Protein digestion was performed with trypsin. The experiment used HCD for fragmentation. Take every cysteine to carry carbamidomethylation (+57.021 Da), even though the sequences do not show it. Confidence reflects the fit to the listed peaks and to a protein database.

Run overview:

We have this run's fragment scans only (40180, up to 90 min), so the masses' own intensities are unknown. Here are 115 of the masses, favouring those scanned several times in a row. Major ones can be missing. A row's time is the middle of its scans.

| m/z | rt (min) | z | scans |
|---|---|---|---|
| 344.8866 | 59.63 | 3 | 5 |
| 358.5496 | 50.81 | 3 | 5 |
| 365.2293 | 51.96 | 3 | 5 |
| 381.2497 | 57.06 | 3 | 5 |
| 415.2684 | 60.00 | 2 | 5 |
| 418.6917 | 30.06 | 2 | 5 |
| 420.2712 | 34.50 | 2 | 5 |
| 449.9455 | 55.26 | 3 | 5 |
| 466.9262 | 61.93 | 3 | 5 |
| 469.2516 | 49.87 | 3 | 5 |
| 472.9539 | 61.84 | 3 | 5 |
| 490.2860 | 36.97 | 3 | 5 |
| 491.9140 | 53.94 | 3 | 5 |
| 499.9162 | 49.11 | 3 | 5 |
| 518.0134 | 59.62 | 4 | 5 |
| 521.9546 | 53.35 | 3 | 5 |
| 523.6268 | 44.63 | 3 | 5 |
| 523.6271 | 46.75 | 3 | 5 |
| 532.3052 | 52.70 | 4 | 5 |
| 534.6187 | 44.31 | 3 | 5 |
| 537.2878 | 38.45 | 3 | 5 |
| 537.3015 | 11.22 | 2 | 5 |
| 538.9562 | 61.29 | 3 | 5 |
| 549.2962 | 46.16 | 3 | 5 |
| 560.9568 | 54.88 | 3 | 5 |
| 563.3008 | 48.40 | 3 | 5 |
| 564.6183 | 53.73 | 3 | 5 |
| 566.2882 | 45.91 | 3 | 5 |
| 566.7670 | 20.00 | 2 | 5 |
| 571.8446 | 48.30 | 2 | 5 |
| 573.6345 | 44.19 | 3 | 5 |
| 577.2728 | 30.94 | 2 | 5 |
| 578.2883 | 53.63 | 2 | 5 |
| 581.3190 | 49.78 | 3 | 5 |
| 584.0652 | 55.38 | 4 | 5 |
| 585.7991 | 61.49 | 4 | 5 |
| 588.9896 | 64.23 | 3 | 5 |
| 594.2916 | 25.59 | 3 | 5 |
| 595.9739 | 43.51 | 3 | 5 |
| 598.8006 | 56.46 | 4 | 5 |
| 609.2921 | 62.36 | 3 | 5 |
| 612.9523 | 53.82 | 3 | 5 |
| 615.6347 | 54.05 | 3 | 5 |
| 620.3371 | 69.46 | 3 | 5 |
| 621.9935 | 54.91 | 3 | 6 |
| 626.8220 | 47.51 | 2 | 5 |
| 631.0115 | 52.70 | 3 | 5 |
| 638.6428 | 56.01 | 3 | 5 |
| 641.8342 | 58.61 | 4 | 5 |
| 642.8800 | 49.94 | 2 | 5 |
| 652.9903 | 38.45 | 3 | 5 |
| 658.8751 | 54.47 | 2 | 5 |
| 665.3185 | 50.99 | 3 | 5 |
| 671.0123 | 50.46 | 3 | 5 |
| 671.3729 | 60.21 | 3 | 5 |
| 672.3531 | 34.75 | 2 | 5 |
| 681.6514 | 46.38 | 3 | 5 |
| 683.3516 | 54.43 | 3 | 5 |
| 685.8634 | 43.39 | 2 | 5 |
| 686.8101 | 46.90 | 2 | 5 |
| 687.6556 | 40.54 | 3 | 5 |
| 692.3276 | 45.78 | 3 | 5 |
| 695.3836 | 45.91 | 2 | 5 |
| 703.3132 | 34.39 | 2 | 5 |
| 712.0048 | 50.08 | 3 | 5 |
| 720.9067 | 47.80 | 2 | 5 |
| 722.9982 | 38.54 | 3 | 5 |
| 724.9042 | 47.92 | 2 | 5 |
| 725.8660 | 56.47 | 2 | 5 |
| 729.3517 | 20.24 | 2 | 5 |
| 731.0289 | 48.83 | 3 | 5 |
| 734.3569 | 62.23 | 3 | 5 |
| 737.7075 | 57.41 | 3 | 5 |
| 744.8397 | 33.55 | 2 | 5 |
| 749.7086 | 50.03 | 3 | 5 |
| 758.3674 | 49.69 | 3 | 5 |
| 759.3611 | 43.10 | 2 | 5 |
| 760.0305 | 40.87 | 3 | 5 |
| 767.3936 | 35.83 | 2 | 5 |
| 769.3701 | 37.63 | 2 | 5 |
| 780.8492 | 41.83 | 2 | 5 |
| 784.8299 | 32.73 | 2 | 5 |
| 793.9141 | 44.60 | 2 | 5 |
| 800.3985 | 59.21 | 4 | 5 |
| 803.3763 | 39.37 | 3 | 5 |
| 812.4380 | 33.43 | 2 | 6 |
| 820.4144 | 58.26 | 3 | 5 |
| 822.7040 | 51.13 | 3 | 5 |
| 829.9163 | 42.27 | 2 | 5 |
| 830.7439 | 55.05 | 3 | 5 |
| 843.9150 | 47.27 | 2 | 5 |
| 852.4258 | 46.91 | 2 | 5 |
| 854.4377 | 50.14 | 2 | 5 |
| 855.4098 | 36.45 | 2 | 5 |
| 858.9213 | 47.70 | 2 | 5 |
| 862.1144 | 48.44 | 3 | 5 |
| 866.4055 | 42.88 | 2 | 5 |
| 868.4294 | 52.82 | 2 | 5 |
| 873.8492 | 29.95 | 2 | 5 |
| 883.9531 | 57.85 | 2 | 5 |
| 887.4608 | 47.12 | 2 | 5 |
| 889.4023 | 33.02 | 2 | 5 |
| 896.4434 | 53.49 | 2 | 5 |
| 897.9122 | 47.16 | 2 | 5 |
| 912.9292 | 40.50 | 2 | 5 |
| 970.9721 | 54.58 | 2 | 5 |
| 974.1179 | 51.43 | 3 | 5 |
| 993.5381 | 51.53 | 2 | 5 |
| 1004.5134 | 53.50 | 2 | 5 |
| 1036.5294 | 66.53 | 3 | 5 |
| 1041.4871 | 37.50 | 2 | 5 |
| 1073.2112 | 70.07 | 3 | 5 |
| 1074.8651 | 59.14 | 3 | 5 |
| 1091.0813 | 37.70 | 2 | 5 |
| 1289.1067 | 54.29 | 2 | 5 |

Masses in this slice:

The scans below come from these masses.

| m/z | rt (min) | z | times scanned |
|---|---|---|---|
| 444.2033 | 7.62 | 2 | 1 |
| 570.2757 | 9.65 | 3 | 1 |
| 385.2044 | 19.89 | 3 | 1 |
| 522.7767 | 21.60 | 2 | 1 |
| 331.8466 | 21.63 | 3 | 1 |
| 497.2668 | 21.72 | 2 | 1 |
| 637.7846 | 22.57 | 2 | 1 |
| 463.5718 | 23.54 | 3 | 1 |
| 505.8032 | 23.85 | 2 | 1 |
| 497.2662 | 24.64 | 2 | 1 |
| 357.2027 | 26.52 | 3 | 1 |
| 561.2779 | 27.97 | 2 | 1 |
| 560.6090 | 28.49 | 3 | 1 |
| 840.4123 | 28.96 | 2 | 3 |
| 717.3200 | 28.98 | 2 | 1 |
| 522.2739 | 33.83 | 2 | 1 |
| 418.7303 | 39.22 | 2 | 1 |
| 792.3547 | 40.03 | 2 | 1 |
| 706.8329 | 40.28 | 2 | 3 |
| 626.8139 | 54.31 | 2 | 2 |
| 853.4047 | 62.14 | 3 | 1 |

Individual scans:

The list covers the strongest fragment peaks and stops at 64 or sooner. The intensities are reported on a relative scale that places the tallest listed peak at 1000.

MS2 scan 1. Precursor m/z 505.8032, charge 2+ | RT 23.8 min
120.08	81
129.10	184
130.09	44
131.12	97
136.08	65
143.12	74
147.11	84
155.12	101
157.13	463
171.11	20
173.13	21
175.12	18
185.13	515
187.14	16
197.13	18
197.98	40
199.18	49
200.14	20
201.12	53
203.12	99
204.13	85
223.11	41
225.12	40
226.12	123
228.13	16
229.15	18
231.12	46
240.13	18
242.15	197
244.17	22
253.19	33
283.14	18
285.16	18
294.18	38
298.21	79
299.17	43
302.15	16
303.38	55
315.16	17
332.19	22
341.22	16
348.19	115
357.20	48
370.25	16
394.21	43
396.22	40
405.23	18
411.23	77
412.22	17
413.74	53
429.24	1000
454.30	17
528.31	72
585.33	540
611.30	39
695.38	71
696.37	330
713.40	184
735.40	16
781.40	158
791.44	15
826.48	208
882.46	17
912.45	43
What each peak is:
- y1 +K, 147.11
- y2 +G, 204.13
- y3 +Q, 332.19
- y4 +P, 429.24
- y5 +V, 528.31
- y6 +G, 585.33
- y7 +Q, 713.40
- y7 2+, 357.20
- y8 +L, 826.48
- y8 2+, 413.74
- b2 +AL, 185.13
- b3 +L, 298.21
- y1-H2O, 129.10
- y1-NH3, 130.09
- y3-NH3, 315.16
- y4-H2O, 411.23
- y4-NH3, 412.22
- y7-NH3, 696.37
- y8-NH3 2+, 405.23
- a2, 157.13
- VP internal, 197.13
- PQ internal, 226.12
- LQ internal, 242.15
- PQG internal, 283.14
- QGV internal, 285.16
- LQG internal, 299.17
Proposed peptides:
1) ALLQGVPQGK [0.99]

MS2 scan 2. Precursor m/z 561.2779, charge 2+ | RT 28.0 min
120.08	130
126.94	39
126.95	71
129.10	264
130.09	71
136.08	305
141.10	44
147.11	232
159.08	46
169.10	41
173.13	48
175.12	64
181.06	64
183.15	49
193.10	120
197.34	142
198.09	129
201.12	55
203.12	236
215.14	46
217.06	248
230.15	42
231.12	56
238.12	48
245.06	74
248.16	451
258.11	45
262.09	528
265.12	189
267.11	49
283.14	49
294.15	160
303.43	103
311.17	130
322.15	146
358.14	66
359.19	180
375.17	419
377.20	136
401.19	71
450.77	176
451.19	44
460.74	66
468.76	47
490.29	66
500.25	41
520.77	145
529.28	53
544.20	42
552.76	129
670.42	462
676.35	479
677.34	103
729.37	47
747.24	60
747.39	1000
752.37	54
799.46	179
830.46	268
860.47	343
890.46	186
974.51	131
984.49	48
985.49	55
What each peak is:
- y1 +K, 147.11
- y2 +T, 248.16
- y3 +E, 377.20
- y4 +L, 490.29
- y6 +DA, 676.35
- y7 +A, 747.39
- y8 +L, 860.47
- y9 +N, 974.51
- b2 +M(ox)N, 262.09
- b3 +L, 375.17
- y1-H2O, 129.10
- y1-NH3, 130.09
- y2-H2O, 230.15
- y3-H2O, 359.19
- y7-H2O, 729.37
- b2-CH4SO, 198.09
- b2-NH3, 245.06
- b3-CH4SO, 311.17
- b3-NH3, 358.14
- b5-NH3, 544.20
- p-CH4SO 2+, 529.28
- p-NH3 2+, 552.76
- ADA internal, 258.11
Proposed peptides:
1) M(ox)NLADALETK [0.99]

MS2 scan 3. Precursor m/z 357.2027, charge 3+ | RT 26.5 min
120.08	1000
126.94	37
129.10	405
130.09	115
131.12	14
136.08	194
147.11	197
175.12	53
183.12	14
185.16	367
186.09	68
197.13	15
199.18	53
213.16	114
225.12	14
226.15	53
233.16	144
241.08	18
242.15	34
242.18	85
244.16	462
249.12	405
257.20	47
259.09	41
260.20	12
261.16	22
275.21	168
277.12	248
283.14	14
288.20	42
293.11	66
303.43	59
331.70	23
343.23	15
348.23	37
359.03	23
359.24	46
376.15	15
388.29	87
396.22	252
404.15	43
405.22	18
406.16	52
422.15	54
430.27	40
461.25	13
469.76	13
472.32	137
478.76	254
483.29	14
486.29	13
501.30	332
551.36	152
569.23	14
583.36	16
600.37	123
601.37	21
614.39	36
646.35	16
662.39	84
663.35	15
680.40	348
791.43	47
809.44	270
What each peak is:
- y1 +K, 147.11
- y2 +K, 275.21
- y3 +L, 388.29
- y4 +Y, 551.36
- y5 +E, 680.40
- y6 +E, 809.44
- y6 2+, 405.22
- y7 2+ +F, 478.76
- b2 +IF, 261.16
- y1-H2O, 129.10
- y1-NH3, 130.09
- y2-H2O, 257.20
- y5-H2O, 662.39
- y5-H2O 2+, 331.70
- y6-H2O, 791.43
- y6-H2O 2+, 396.22
- y7-H2O 2+, 469.76
- a2, 233.16
- EE-H2O internal, 241.08
- LK internal, 242.18
- FE-CO internal, 249.12
- EE internal, 259.09
- FE internal, 277.12
- EY internal, 293.11
- EEY-H2O internal, 404.15
- FEE internal, 406.16
- EEY internal, 422.15
- FEEY internal, 569.23
- imm F, 120.08
- imm Y, 136.08
Proposed peptides:
1) IFEEYLKK [0.99]

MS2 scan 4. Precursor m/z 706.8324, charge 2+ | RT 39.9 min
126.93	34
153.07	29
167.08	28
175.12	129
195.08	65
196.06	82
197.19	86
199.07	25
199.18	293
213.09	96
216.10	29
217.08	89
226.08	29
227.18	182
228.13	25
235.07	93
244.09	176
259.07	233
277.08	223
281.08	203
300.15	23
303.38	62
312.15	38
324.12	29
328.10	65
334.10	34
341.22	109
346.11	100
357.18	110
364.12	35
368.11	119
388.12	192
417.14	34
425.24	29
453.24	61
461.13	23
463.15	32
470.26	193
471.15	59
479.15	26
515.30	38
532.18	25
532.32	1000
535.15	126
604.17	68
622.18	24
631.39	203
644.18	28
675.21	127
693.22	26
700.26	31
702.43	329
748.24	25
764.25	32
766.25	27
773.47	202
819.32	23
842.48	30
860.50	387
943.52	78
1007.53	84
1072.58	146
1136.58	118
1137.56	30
What each peak is:
- y1 +R, 175.12
- y4 +PFL, 532.32
- y5 +V, 631.39
- y6 +A, 702.43
- y7 +A, 773.47
- y8 +S, 860.50
- y9 +M(ox), 1007.53
- y10 +E, 1136.58
- b2 +EM(ox), 277.08
- y4-NH3, 515.30
- y10-CH4SO, 1072.58
- b2-CH4SO, 213.09
- b2-H2O, 259.07
- b3-H2O, 388.12
- b4-H2O, 535.15
- b5-H2O, 622.18
- b6-H2O, 693.22
- b7-H2O, 764.25
- M(ox)S internal, 235.07
- EM(ox)S-H2O internal, 346.11
- EM(ox)S internal, 364.12
Proposed peptides:
1) EM(ox)EM(ox)SAAVPFLR [0.99]

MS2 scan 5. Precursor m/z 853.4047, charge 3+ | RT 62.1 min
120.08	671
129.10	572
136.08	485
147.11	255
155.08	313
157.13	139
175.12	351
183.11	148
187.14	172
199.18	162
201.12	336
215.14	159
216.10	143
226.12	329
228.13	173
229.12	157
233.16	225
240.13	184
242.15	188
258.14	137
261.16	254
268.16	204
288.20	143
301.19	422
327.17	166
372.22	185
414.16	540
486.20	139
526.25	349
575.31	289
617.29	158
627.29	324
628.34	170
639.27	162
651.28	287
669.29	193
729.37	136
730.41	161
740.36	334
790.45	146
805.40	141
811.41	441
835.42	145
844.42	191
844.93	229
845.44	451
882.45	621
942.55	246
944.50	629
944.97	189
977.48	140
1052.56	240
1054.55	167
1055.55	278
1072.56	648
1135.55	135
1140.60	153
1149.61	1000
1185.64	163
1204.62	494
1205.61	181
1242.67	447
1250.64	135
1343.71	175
What each peak is:
- y1 +R, 175.12
- y4 +GMY, 526.25
- y5 +T, 627.29
- y7 +AL, 811.41
- y8 +A, 882.45
- y10 +GI, 1052.56
- y11 +P, 1149.61
- y11 2+, 575.31
- y12 +T, 1250.64
- y19 2+, 944.97
- b3 +GSL, 258.14
- b6 +YTM(ox), 669.29
- y14-H2O 2+, 729.37
- b3-H2O, 240.13
- b6-H2O, 651.28
- GIA internal, 242.15
- PGI internal, 268.16
- PQT internal, 327.17
- PGSGD internal, 414.16
- imm Y, 136.08
Proposed peptides:
1) GSLYTM(ox)PGSGDPQTPGIAALTGMYR at M+1 [0.85]

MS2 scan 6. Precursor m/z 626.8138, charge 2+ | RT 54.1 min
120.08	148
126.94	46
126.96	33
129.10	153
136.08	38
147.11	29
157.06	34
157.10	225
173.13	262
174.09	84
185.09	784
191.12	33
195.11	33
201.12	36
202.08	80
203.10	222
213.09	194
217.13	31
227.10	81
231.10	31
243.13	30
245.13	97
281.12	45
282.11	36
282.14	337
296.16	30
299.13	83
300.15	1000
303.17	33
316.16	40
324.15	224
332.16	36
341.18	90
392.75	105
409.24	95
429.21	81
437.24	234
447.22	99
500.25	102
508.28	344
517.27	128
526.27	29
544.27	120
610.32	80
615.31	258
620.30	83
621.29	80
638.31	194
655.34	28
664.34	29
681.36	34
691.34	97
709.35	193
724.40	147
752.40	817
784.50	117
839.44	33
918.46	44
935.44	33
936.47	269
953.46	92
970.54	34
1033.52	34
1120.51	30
What each peak is:
- y2 +SP, 203.10
- y3 +P, 300.15
- y4 +F, 447.22
- y5 +P, 544.27
- y6 +A, 615.31
- b2 +NS, 202.08
- b3 +P, 299.13
- b6 +PEI, 638.31
- b7 +A, 709.35
- b9 +PF, 953.46
- y2-H2O, 185.09
- y3-H2O, 282.14
- y4-H2O, 429.21
- b3-H2O, 281.12
- b3-NH3, 282.11
- b6-H2O, 620.30
- b6-NH3, 621.29
- b7-H2O, 691.34
- a2, 174.09
- a6, 610.32
- a7, 681.36
- PP internal, 195.11
- PF-CO internal, 217.13
- PE internal, 227.10
- EI internal, 243.13
- PF internal, 245.13
- APF internal, 316.16
- PPE internal, 324.15
- FPS internal, 332.16
- PPEI internal, 437.24
- PPEIA internal, 508.28
- imm F, 120.08
Proposed peptides:
1) NSPPEIAPFPSP [0.99]

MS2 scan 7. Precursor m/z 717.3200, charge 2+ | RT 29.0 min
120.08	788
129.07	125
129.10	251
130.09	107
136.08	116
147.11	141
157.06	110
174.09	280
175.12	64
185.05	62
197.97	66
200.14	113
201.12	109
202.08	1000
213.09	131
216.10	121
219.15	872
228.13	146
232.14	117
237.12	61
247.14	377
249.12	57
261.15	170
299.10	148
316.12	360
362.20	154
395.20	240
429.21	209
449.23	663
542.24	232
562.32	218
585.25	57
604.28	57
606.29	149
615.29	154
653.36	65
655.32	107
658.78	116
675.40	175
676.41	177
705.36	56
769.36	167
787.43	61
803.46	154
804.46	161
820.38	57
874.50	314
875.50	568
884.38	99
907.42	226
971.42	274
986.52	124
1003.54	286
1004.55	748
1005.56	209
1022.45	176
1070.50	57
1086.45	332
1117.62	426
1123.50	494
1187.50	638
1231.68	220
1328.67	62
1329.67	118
What each peak is:
- y1 +R, 175.12
- y2 +G, 232.14
- y3 +Y, 395.20
- y4 +M(ox), 542.24
- y5 +L, 655.32
- y6 +N, 769.36
- y7 +D, 884.38
- y8 +S, 971.42
- y9 +D, 1086.45
- y10 +T, 1187.50
- b2 +VF, 247.14
- y6-CH4SO, 705.36
- y8-CH4SO, 907.42
- y9-CH4SO, 1022.45
- y10-CH4SO, 1123.50
- y10-H2O 2+, 585.25
- y11-H2O 2+, 658.78
- a2, 219.15
- imm F, 120.08
- imm Y, 136.08
Proposed peptides:
1) VFTDSDNLM(ox)YGR [0.99]

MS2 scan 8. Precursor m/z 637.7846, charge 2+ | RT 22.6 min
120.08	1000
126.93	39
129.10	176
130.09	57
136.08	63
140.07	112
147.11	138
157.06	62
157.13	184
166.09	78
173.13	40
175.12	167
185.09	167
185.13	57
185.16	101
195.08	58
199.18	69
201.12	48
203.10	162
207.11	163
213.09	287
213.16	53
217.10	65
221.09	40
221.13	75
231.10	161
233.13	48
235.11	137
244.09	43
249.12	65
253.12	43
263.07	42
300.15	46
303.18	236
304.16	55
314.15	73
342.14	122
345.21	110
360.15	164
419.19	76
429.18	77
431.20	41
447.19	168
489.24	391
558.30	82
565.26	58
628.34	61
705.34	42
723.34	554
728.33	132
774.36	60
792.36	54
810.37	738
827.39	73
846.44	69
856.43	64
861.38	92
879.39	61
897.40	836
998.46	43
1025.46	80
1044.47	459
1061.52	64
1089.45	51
What each peak is:
- y1 +R, 175.12
- y2 +Q, 303.18
- y4 +GE, 489.24
- y6 +SF, 723.34
- y7 +S, 810.37
- y8 +S, 897.40
- y9 +F, 1044.47
- b2 +ET, 231.10
- y7-H2O, 792.36
- y8-H2O, 879.39
- b2-H2O, 213.09
- b3-H2O, 360.15
- b4-H2O, 447.19
- a2, 203.10
- FS-CO internal, 207.11
- FS-H2O internal, 217.10
- TF-CO internal, 221.13
- FS internal, 235.11
- TF internal, 249.12
- imm F, 120.08
Proposed peptides:
1) ETFSSSFGEQR [0.99]

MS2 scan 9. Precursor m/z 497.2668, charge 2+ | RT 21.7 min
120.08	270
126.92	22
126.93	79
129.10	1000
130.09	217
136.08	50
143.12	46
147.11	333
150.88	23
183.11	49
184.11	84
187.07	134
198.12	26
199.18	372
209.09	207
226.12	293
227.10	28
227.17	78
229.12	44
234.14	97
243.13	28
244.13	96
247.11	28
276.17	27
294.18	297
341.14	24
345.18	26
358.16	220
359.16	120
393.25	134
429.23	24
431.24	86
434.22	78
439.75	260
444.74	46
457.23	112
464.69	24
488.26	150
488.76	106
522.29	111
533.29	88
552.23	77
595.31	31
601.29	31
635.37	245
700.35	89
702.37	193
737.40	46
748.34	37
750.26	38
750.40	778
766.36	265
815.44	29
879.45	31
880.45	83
What each peak is:
- y1 +K, 147.11
- y2 +F, 294.18
- y3 +V, 393.25
- y4 +E, 522.29
- y5 +L, 635.37
- y6 +D, 750.40
- y7 2+ +K, 439.75
- b2 +DK, 244.13
- b3 +D, 359.16
- b5 +LE, 601.29
- b6 +V, 700.35
- y1-H2O, 129.10
- y1-NH3, 130.09
- y2-H2O, 276.17
- y7-NH3 2+, 431.24
- b2-H2O, 226.12
- b2-NH3, 227.10
- b3-H2O, 341.14
- p-H2O 2+, 488.26
- p-NH3 2+, 488.76
- DL internal, 229.12
- LE internal, 243.13
- DLE internal, 358.16
- DLEV internal, 457.23
- imm F, 120.08
Proposed peptides:
1) DKDLEVFK [0.99]

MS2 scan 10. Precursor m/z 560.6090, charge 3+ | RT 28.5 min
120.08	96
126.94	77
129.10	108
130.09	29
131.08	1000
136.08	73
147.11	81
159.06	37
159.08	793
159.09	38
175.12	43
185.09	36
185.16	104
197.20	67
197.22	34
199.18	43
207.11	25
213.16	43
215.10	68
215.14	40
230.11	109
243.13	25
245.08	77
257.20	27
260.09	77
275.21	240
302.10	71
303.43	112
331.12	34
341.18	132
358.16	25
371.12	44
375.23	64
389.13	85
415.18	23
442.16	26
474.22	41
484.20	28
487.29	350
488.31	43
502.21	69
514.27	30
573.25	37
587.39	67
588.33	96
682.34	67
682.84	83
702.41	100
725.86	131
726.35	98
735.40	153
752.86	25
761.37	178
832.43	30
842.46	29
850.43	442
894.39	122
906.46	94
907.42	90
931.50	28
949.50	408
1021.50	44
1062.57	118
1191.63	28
What each peak is:
- y1 +K, 147.11
- y2 +K, 275.21
- y4 +PD, 487.29
- y5 +T, 588.33
- y6 +F, 735.40
- y7 +D, 850.43
- y8 +V, 949.50
- y9 +L, 1062.57
- y10 +E, 1191.63
- y12 2+ +GD, 682.34
- y13 2+ +S, 725.86
- y14 2+ +A, 761.37
- b2 +SA, 159.08
- b3 +A, 230.11
- y1-H2O, 129.10
- y1-NH3, 130.09
- y2-H2O, 257.20
- y7-H2O, 832.43
- y8-H2O, 931.50
- y14-NH3 2+, 752.86
- a2, 131.08
- LV-CO internal, 185.16
- LV internal, 213.16
- VD internal, 215.10
- EL-CO internal, 215.14
- EL internal, 243.13
- DE internal, 245.08
- SGD internal, 260.09
- GDE internal, 302.10
- ASGD internal, 331.12
- PDK internal, 341.18
- SGDE internal, 389.13
- GDEL internal, 415.18
- imm F, 120.08
Proposed peptides:
1) SAASGDELVDFTPDKK [0.99]

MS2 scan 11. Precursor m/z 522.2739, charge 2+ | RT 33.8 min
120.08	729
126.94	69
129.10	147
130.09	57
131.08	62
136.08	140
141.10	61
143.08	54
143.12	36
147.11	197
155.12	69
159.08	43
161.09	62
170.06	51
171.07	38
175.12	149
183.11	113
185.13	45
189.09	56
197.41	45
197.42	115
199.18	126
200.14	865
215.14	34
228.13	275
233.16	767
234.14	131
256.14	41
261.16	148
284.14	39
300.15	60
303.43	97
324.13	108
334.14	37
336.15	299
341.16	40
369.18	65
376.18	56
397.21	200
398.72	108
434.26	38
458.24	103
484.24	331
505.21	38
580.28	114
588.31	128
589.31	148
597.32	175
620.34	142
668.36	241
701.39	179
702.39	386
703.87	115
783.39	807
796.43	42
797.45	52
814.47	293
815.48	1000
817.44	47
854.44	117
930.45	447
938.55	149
What each peak is:
- y1 +K, 147.11
- y2 +S, 234.14
- y3 +Y, 397.21
- y4 +S, 484.24
- y5 +L, 597.32
- y6 +A, 668.36
- y7 +D, 783.39
- b2 +FI, 261.16
- b3 +D, 376.18
- y1-H2O, 129.10
- y1-NH3, 130.09
- a2, 233.16
- IDA internal, 300.15
- imm F, 120.08
- imm Y, 136.08
Proposed peptides:
1) FIDALSYSK [0.98]

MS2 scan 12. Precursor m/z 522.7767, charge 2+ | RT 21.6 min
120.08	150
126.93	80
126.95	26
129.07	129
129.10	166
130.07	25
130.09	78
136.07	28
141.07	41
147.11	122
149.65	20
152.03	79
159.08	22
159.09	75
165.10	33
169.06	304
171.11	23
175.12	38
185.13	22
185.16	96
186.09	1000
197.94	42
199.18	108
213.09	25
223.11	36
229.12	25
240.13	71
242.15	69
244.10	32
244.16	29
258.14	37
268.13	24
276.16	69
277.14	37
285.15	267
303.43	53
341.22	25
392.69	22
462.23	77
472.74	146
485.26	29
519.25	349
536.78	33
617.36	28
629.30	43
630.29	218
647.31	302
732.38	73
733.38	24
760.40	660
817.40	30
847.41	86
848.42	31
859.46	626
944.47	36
What each peak is:
- y1 +K, 147.11
- y2 +E, 276.16
- y3 +W, 462.23
- y4 +G, 519.25
- y5 +Q, 647.31
- y6 +I, 760.40
- y7 +V, 859.46
- b2 +GQ, 186.09
- b3 +V, 285.15
- y1-H2O, 129.10
- y1-NH3, 130.09
- y2-H2O, 258.14
- y5-H2O, 629.30
- y5-NH3, 630.29
- y8-H2O 2+, 485.26
- b2-NH3, 169.06
- b3-NH3, 268.13
- IQ internal, 242.15
- QVI internal, 341.22
- imm W, 159.09
Proposed peptides:
1) GQVIQGWEK [0.99]

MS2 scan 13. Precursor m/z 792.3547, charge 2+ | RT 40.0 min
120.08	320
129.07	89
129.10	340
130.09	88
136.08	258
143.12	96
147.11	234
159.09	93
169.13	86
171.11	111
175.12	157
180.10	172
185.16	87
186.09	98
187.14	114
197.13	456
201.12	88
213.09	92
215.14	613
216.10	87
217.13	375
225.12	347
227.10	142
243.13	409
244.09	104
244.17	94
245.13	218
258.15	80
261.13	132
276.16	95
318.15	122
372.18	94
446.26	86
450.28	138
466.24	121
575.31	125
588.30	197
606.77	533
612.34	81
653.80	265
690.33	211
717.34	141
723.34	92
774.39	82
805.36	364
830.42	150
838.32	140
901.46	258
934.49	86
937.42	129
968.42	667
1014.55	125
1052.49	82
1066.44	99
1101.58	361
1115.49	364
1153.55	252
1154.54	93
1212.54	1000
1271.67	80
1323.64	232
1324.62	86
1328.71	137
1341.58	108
What each peak is:
- y1 +K, 147.11
- y2 +E, 276.16
- y4 +AV, 446.26
- y6 +DE, 690.33
- y7 +D, 805.36
- y8 +Y, 968.42
- y9 +F, 1115.49
- y10 +P, 1212.54
- y10 2+, 606.77
- y11 +E, 1341.58
- b2 +EL, 243.13
- b3 +E, 372.18
- y1-H2O, 129.10
- y1-NH3, 130.09
- y2-H2O, 258.15
- b2-H2O, 225.12
- a2, 215.14
- AV-CO internal, 143.12
- AV internal, 171.11
- PF-CO internal, 217.13
- EP internal, 227.10
- PF internal, 245.13
- imm F, 120.08
- imm Y, 136.08
Proposed peptides:
1) ELEPFYDDEAVEK [0.90]

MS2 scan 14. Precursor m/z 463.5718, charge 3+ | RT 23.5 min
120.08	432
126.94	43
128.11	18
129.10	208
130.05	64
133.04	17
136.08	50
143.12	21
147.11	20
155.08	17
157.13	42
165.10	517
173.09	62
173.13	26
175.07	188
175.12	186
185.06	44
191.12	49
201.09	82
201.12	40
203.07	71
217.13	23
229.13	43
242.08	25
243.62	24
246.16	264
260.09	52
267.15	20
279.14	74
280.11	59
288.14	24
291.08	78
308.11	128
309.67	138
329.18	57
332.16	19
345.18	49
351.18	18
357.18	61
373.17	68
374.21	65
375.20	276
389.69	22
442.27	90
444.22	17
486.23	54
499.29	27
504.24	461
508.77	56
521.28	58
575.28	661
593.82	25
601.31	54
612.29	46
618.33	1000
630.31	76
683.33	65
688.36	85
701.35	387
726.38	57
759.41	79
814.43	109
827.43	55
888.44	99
What each peak is:
- y1 +R, 175.12
- y2 +A, 246.16
- y3 +E, 375.20
- y4 +E, 504.24
- y5 +A, 575.28
- y5 2+, 288.14
- y6 +L, 688.36
- y7 +A, 759.41
- y8 +E, 888.44
- y9 2+ +K, 508.77
- y11 2+ +GI, 593.82
- b2 +DS, 203.07
- b3 +G, 260.09
- b4 +I, 373.17
- b6 +KE, 630.31
- b7 +A, 701.35
- b7 2+, 351.18
- b8 +L, 814.43
- y2-NH3, 229.13
- y3-H2O, 357.18
- y4-H2O, 486.23
- y4-H2O 2+, 243.62
- y5-H2O 2+, 279.14
- b2-H2O, 185.06
- b3-H2O, 242.08
- b7-H2O, 683.33
- a2, 175.07
- a4, 345.18
- EA-CO internal, 173.09
- EA internal, 201.09
- KEA internal, 329.18
- IKEA internal, 442.27
Proposed peptides:
1) DSGIKEALAEEAR [0.99]

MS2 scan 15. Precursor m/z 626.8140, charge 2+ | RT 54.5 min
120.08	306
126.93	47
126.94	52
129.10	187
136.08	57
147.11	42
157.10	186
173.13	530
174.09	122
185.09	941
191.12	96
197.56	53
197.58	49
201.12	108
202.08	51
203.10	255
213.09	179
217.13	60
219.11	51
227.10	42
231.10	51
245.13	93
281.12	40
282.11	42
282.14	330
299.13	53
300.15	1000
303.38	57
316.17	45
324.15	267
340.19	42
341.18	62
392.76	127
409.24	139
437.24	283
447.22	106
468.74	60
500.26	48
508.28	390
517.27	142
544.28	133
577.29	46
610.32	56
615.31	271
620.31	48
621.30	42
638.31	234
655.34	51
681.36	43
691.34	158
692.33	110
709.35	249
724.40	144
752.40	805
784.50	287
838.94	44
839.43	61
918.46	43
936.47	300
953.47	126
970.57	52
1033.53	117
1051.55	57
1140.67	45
The same precursor as scan 6 and at about the same time. Recurring here: scan 6's b6, b7, b9, y2, y3, y4, y5 and y6.
What each peak is:
- y2 +SP, 203.10
- y3 +P, 300.15
- y4 +F, 447.22
- y5 +P, 544.28
- y6 +A, 615.31
- y10, 1051.55
- b2 +NS, 202.08
- b3 +P, 299.13
- b6 +PEI, 638.31
- b7 +A, 709.35
- b9 +PF, 953.47
- y2-H2O, 185.09
- y3-H2O, 282.14
- y8-H2O, 839.43
- y9-H2O, 936.47
- y10-H2O, 1033.53
- b3-H2O, 281.12
- b3-NH3, 282.11
- b6-H2O, 620.31
- b6-NH3, 621.30
- b7-H2O, 691.34
- b7-NH3, 692.33
- a2, 174.09
- a6, 610.32
- a7, 681.36
- PF-CO internal, 217.13
- PE internal, 227.10
- PF internal, 245.13
- APF internal, 316.17
- PPE internal, 324.15
- PPEI internal, 437.24
- PPEIA internal, 508.28
- imm F, 120.08
Proposed peptides:
1) NSPPEIAPFPSP [0.99]

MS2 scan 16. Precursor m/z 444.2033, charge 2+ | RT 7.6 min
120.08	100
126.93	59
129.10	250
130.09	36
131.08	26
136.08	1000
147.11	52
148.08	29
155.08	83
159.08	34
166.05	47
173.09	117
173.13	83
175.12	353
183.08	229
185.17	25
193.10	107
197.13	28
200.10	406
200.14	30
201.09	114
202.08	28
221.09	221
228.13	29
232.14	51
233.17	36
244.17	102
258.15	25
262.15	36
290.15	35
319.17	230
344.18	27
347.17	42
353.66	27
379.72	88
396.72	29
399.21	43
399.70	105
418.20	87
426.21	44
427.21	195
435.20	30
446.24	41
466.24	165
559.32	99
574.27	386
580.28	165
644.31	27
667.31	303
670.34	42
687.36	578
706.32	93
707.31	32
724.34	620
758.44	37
What each peak is:
- y1 +R, 175.12
- y2 +S, 262.15
- y3 +G, 319.17
- y4 +F, 466.24
- y5 +N, 580.28
- y6 +S, 667.31
- y7 +G, 724.34
- b2 +YG, 221.09
- y7-H2O, 706.32
- y7-NH3, 707.31
- y7-H2O 2+, 353.66
- a2, 193.10
- p-H2O 2+, 435.20
- SN internal, 202.08
- imm F, 120.08
- imm Y, 136.08
Proposed peptides:
1) YGSNFGSR [0.99]

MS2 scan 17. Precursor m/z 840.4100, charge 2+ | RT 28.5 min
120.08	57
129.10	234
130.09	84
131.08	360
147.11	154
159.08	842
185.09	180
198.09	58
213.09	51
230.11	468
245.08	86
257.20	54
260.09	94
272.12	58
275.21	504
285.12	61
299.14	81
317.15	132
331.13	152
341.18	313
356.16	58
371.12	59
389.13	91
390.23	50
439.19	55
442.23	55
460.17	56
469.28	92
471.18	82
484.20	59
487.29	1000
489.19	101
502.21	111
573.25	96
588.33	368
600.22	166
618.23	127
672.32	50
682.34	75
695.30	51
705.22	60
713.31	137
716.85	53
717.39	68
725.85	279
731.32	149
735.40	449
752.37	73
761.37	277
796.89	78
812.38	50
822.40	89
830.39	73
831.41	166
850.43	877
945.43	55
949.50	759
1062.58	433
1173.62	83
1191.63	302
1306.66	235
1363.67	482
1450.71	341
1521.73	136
Same neutral mass as scan 10, in a different charge state and at about the same time. Recurring here: that scan's y6, y7, y8, y9, y10, y12 2+, y13 2+ and y14 2+.
What each peak is:
- y1 +K, 147.11
- y2 +K, 275.21
- y3 +D, 390.23
- y4 +P, 487.29
- y5 +T, 588.33
- y6 +F, 735.40
- y7 +D, 850.43
- y8 +V, 949.50
- y9 +L, 1062.58
- y10 +E, 1191.63
- y11 +D, 1306.66
- y12 +G, 1363.67
- y12 2+, 682.34
- y13 +S, 1450.71
- y13 2+, 725.85
- y14 +A, 1521.73
- y14 2+, 761.37
- y15 2+ +A, 796.89
- b2 +SA, 159.08
- b3 +A, 230.11
- b4 +S, 317.15
- b6 +GD, 489.19
- b7 +E, 618.23
- b8 +L, 731.32
- b9 +V, 830.39
- y1-H2O, 129.10
- y1-NH3, 130.09
- y2-H2O, 257.20
- y4-H2O, 469.28
- y6-H2O, 717.39
- y10-H2O, 1173.62
- y13-H2O 2+, 716.85
- y14-H2O 2+, 752.37
- b4-H2O, 299.14
- b5-H2O, 356.16
- b6-H2O, 471.18
- b7-H2O, 600.22
- b8-H2O, 713.31
- b9-H2O, 812.38
- a2, 131.08
- p-H2O 2+, 831.41
- PD-CO internal, 185.09
- PD internal, 213.09
- DE internal, 245.08
- SGD internal, 260.09
- ASGD internal, 331.13
- PDK internal, 341.18
- SGDE internal, 389.13
- imm F, 120.08
Proposed peptides:
1) SAASGDELVDFTPDKK [0.99]

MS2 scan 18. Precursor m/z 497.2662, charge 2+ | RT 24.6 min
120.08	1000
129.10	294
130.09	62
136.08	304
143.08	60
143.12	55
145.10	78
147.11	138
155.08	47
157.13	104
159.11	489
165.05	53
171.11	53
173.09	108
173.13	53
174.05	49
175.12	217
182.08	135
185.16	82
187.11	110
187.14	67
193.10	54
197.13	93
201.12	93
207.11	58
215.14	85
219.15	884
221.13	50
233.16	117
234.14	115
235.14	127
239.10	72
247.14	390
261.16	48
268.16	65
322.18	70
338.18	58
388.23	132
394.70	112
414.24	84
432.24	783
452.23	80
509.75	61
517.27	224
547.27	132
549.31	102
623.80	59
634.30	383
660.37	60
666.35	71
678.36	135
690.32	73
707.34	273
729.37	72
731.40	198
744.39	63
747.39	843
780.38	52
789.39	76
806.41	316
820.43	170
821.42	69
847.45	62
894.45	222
What each peak is:
- y1 +K, 147.11
- y2 +S, 234.14
- y4 +PT, 432.24
- y5 +D, 547.27
- y6 +S, 634.30
- y7 +L, 747.39
- y8 +F, 894.45
- b2 +VF, 247.14
- y1-H2O, 129.10
- y1-NH3, 130.09
- y4-H2O, 414.24
- y7-H2O, 729.37
- a2, 219.15
- LS-CO internal, 173.13
- LS internal, 201.12
- FL-CO internal, 233.16
- FL internal, 261.16
- imm F, 120.08
Proposed peptides:
1) VFLSDPTSK [0.99]

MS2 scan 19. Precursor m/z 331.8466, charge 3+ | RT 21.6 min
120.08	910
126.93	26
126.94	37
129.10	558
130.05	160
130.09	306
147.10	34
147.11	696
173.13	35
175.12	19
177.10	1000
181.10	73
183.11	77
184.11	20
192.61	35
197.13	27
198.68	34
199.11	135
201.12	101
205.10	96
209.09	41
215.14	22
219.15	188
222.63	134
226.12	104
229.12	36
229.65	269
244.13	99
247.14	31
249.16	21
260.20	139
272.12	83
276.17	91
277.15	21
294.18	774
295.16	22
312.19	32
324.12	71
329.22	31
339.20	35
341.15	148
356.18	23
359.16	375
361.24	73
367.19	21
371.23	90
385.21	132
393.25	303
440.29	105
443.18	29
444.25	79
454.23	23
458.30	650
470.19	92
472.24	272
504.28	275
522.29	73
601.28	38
The same neutral mass as scan 9, in a different charge state and at about the same time. The peaks in common include scan 9's b2, b3, b5, y1, y2, y3 and y4.
What each peak is:
- y1 +K, 147.11
- y2 +F, 294.18
- y3 +V, 393.25
- y3 2+, 197.13
- y4 +E, 522.29
- b2 +DK, 244.13
- b3 +D, 359.16
- b4 +L, 472.24
- b5 +E, 601.28
- y1-H2O, 129.10
- y1-NH3, 130.09
- y2-H2O, 276.17
- y2-NH3, 277.15
- y4-H2O, 504.28
- y6-NH3 2+, 367.19
- b2-H2O, 226.12
- b3-H2O, 341.15
- b4-H2O, 454.23
- a4, 444.25
- DL-CO internal, 201.12
- VF-CO internal, 219.15
- DL internal, 229.12
- VF internal, 247.14
- imm F, 120.08
Proposed peptides:
1) DKDLEVFK [0.99]

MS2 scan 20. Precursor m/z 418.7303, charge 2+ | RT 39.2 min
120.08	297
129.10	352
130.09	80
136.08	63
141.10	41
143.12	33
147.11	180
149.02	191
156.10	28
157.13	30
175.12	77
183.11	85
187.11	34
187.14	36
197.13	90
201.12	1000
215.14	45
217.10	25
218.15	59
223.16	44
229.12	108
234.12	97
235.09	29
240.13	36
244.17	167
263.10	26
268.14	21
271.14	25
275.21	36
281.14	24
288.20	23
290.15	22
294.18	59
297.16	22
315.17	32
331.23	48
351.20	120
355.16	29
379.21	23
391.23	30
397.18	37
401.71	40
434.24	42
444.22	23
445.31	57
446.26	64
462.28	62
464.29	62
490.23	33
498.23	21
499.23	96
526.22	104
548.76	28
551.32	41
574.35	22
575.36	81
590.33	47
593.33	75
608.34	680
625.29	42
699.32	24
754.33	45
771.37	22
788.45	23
What each peak is:
- y1 +K, 147.11
- y2 +F, 294.18
- y3 +G, 351.20
- y4 +L, 464.29
- y5 +S, 551.32
- y6 +G, 608.34
- b2 +DL, 229.12
- y1-H2O, 129.10
- y1-NH3, 130.09
- y6-H2O, 590.33
- b4-H2O, 355.16
- a2, 201.12
- GSLG internal, 315.17
- imm F, 120.08
Proposed peptides:
1) DLGSLGFK [0.98]

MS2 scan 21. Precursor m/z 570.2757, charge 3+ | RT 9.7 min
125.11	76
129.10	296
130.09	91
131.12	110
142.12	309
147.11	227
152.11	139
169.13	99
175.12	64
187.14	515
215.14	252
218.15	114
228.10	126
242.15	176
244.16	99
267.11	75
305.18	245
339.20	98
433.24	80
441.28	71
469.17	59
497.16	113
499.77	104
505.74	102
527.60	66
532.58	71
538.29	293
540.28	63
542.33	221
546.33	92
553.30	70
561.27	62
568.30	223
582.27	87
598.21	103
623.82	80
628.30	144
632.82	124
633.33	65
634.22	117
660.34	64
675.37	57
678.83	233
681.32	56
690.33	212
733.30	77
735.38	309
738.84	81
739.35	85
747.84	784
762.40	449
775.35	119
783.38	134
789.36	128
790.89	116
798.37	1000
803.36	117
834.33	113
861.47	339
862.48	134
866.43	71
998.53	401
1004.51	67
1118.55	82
What each peak is: none
Proposed peptides: none found

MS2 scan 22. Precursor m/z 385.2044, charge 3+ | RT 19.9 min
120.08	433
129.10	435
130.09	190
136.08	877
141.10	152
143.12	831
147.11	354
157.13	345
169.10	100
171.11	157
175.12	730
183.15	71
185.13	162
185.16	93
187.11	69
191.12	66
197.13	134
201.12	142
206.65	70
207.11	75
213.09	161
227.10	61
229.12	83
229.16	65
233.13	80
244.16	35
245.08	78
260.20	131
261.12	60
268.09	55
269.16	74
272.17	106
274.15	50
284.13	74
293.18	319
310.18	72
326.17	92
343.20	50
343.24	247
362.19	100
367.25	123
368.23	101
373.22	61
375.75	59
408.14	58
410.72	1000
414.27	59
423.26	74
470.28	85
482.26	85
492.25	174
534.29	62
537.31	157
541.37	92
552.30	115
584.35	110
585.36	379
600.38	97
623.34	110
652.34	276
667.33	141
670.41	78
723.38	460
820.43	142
What each peak is:
- y1 +R, 175.12
- y4 +SFK, 537.31
- y4 2+, 269.16
- y5 +D, 652.34
- y6 +A, 723.38
- y6 2+, 362.19
- y7 +P, 820.43
- y7 2+, 410.72
- y7 3+, 274.15
- y8 2+ +Y, 492.25
- b2 +GI, 171.11
- a2, 143.12
- PA-CO internal, 141.10
- PA internal, 169.10
- YP-CO internal, 233.13
- YP internal, 261.12
- PAD internal, 284.13
- imm F, 120.08
- imm Y, 136.08
Proposed peptides:
1) GIYPADSFKR [0.99]

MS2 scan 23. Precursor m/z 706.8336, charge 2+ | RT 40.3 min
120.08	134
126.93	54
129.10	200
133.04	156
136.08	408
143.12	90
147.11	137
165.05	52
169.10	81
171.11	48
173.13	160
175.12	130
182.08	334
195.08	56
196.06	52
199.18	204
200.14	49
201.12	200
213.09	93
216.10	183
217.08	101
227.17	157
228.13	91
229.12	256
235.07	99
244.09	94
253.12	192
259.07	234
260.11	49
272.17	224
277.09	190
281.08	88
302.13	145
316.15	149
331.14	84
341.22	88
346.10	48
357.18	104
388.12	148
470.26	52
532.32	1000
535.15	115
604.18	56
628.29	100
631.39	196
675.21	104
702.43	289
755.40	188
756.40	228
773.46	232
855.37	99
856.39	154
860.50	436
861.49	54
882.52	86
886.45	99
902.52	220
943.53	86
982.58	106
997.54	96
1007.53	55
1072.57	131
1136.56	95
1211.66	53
Same precursor as scan 4 and at about the same time. Shared peaks include scan 4's y1, y4, y5, y6, y7, y8, y9 and y10.
What each peak is:
- y1 +R, 175.12
- y4 +PFL, 532.32
- y5 +V, 631.39
- y6 +A, 702.43
- y7 +A, 773.46
- y8 +S, 860.50
- y9 +M(ox), 1007.53
- y10 +E, 1136.56
- b2 +EM(ox), 277.09
- y9-CH4SO, 943.53
- b2-CH4SO, 213.09
- b2-H2O, 259.07
- b3-H2O, 388.12
- b4-H2O, 535.15
- imm F, 120.08
Proposed peptides:
1) EM(ox)EM(ox)SAAVPFLR [0.99]

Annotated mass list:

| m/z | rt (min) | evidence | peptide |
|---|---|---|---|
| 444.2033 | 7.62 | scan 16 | YGSNFGSR |
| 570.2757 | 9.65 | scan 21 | unknown |
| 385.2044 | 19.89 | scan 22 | GIYPADSFKR |
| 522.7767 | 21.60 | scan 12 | GQVIQGWEK |
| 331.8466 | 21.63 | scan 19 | DKDLEVFK |
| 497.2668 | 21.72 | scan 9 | DKDLEVFK |
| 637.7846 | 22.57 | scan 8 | ETFSSSFGEQR |
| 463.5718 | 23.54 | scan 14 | DSGIKEALAEEAR |
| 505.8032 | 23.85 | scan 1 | ALLQGVPQGK |
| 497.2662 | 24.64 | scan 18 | VFLSDPTSK |
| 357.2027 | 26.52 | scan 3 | IFEEYLKK |
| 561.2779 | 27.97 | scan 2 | M(ox)NLADALETK |
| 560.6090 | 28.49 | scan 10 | SAASGDELVDFTPDKK |
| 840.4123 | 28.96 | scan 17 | SAASGDELVDFTPDKK |
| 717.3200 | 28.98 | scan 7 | VFTDSDNLM(ox)YGR |
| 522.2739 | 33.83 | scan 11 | FIDALSYSK |
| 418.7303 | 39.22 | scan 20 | DLGSLGFK |
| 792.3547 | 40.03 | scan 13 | ELEPFYDDEAVEK |
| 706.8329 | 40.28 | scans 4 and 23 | EM(ox)EM(ox)SAAVPFLR |
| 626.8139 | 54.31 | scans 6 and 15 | NSPPEIAPFPSP |
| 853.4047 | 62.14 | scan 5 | GSLYTM(ox)PGSGDPQTPGIAALTGMYR at M+1 |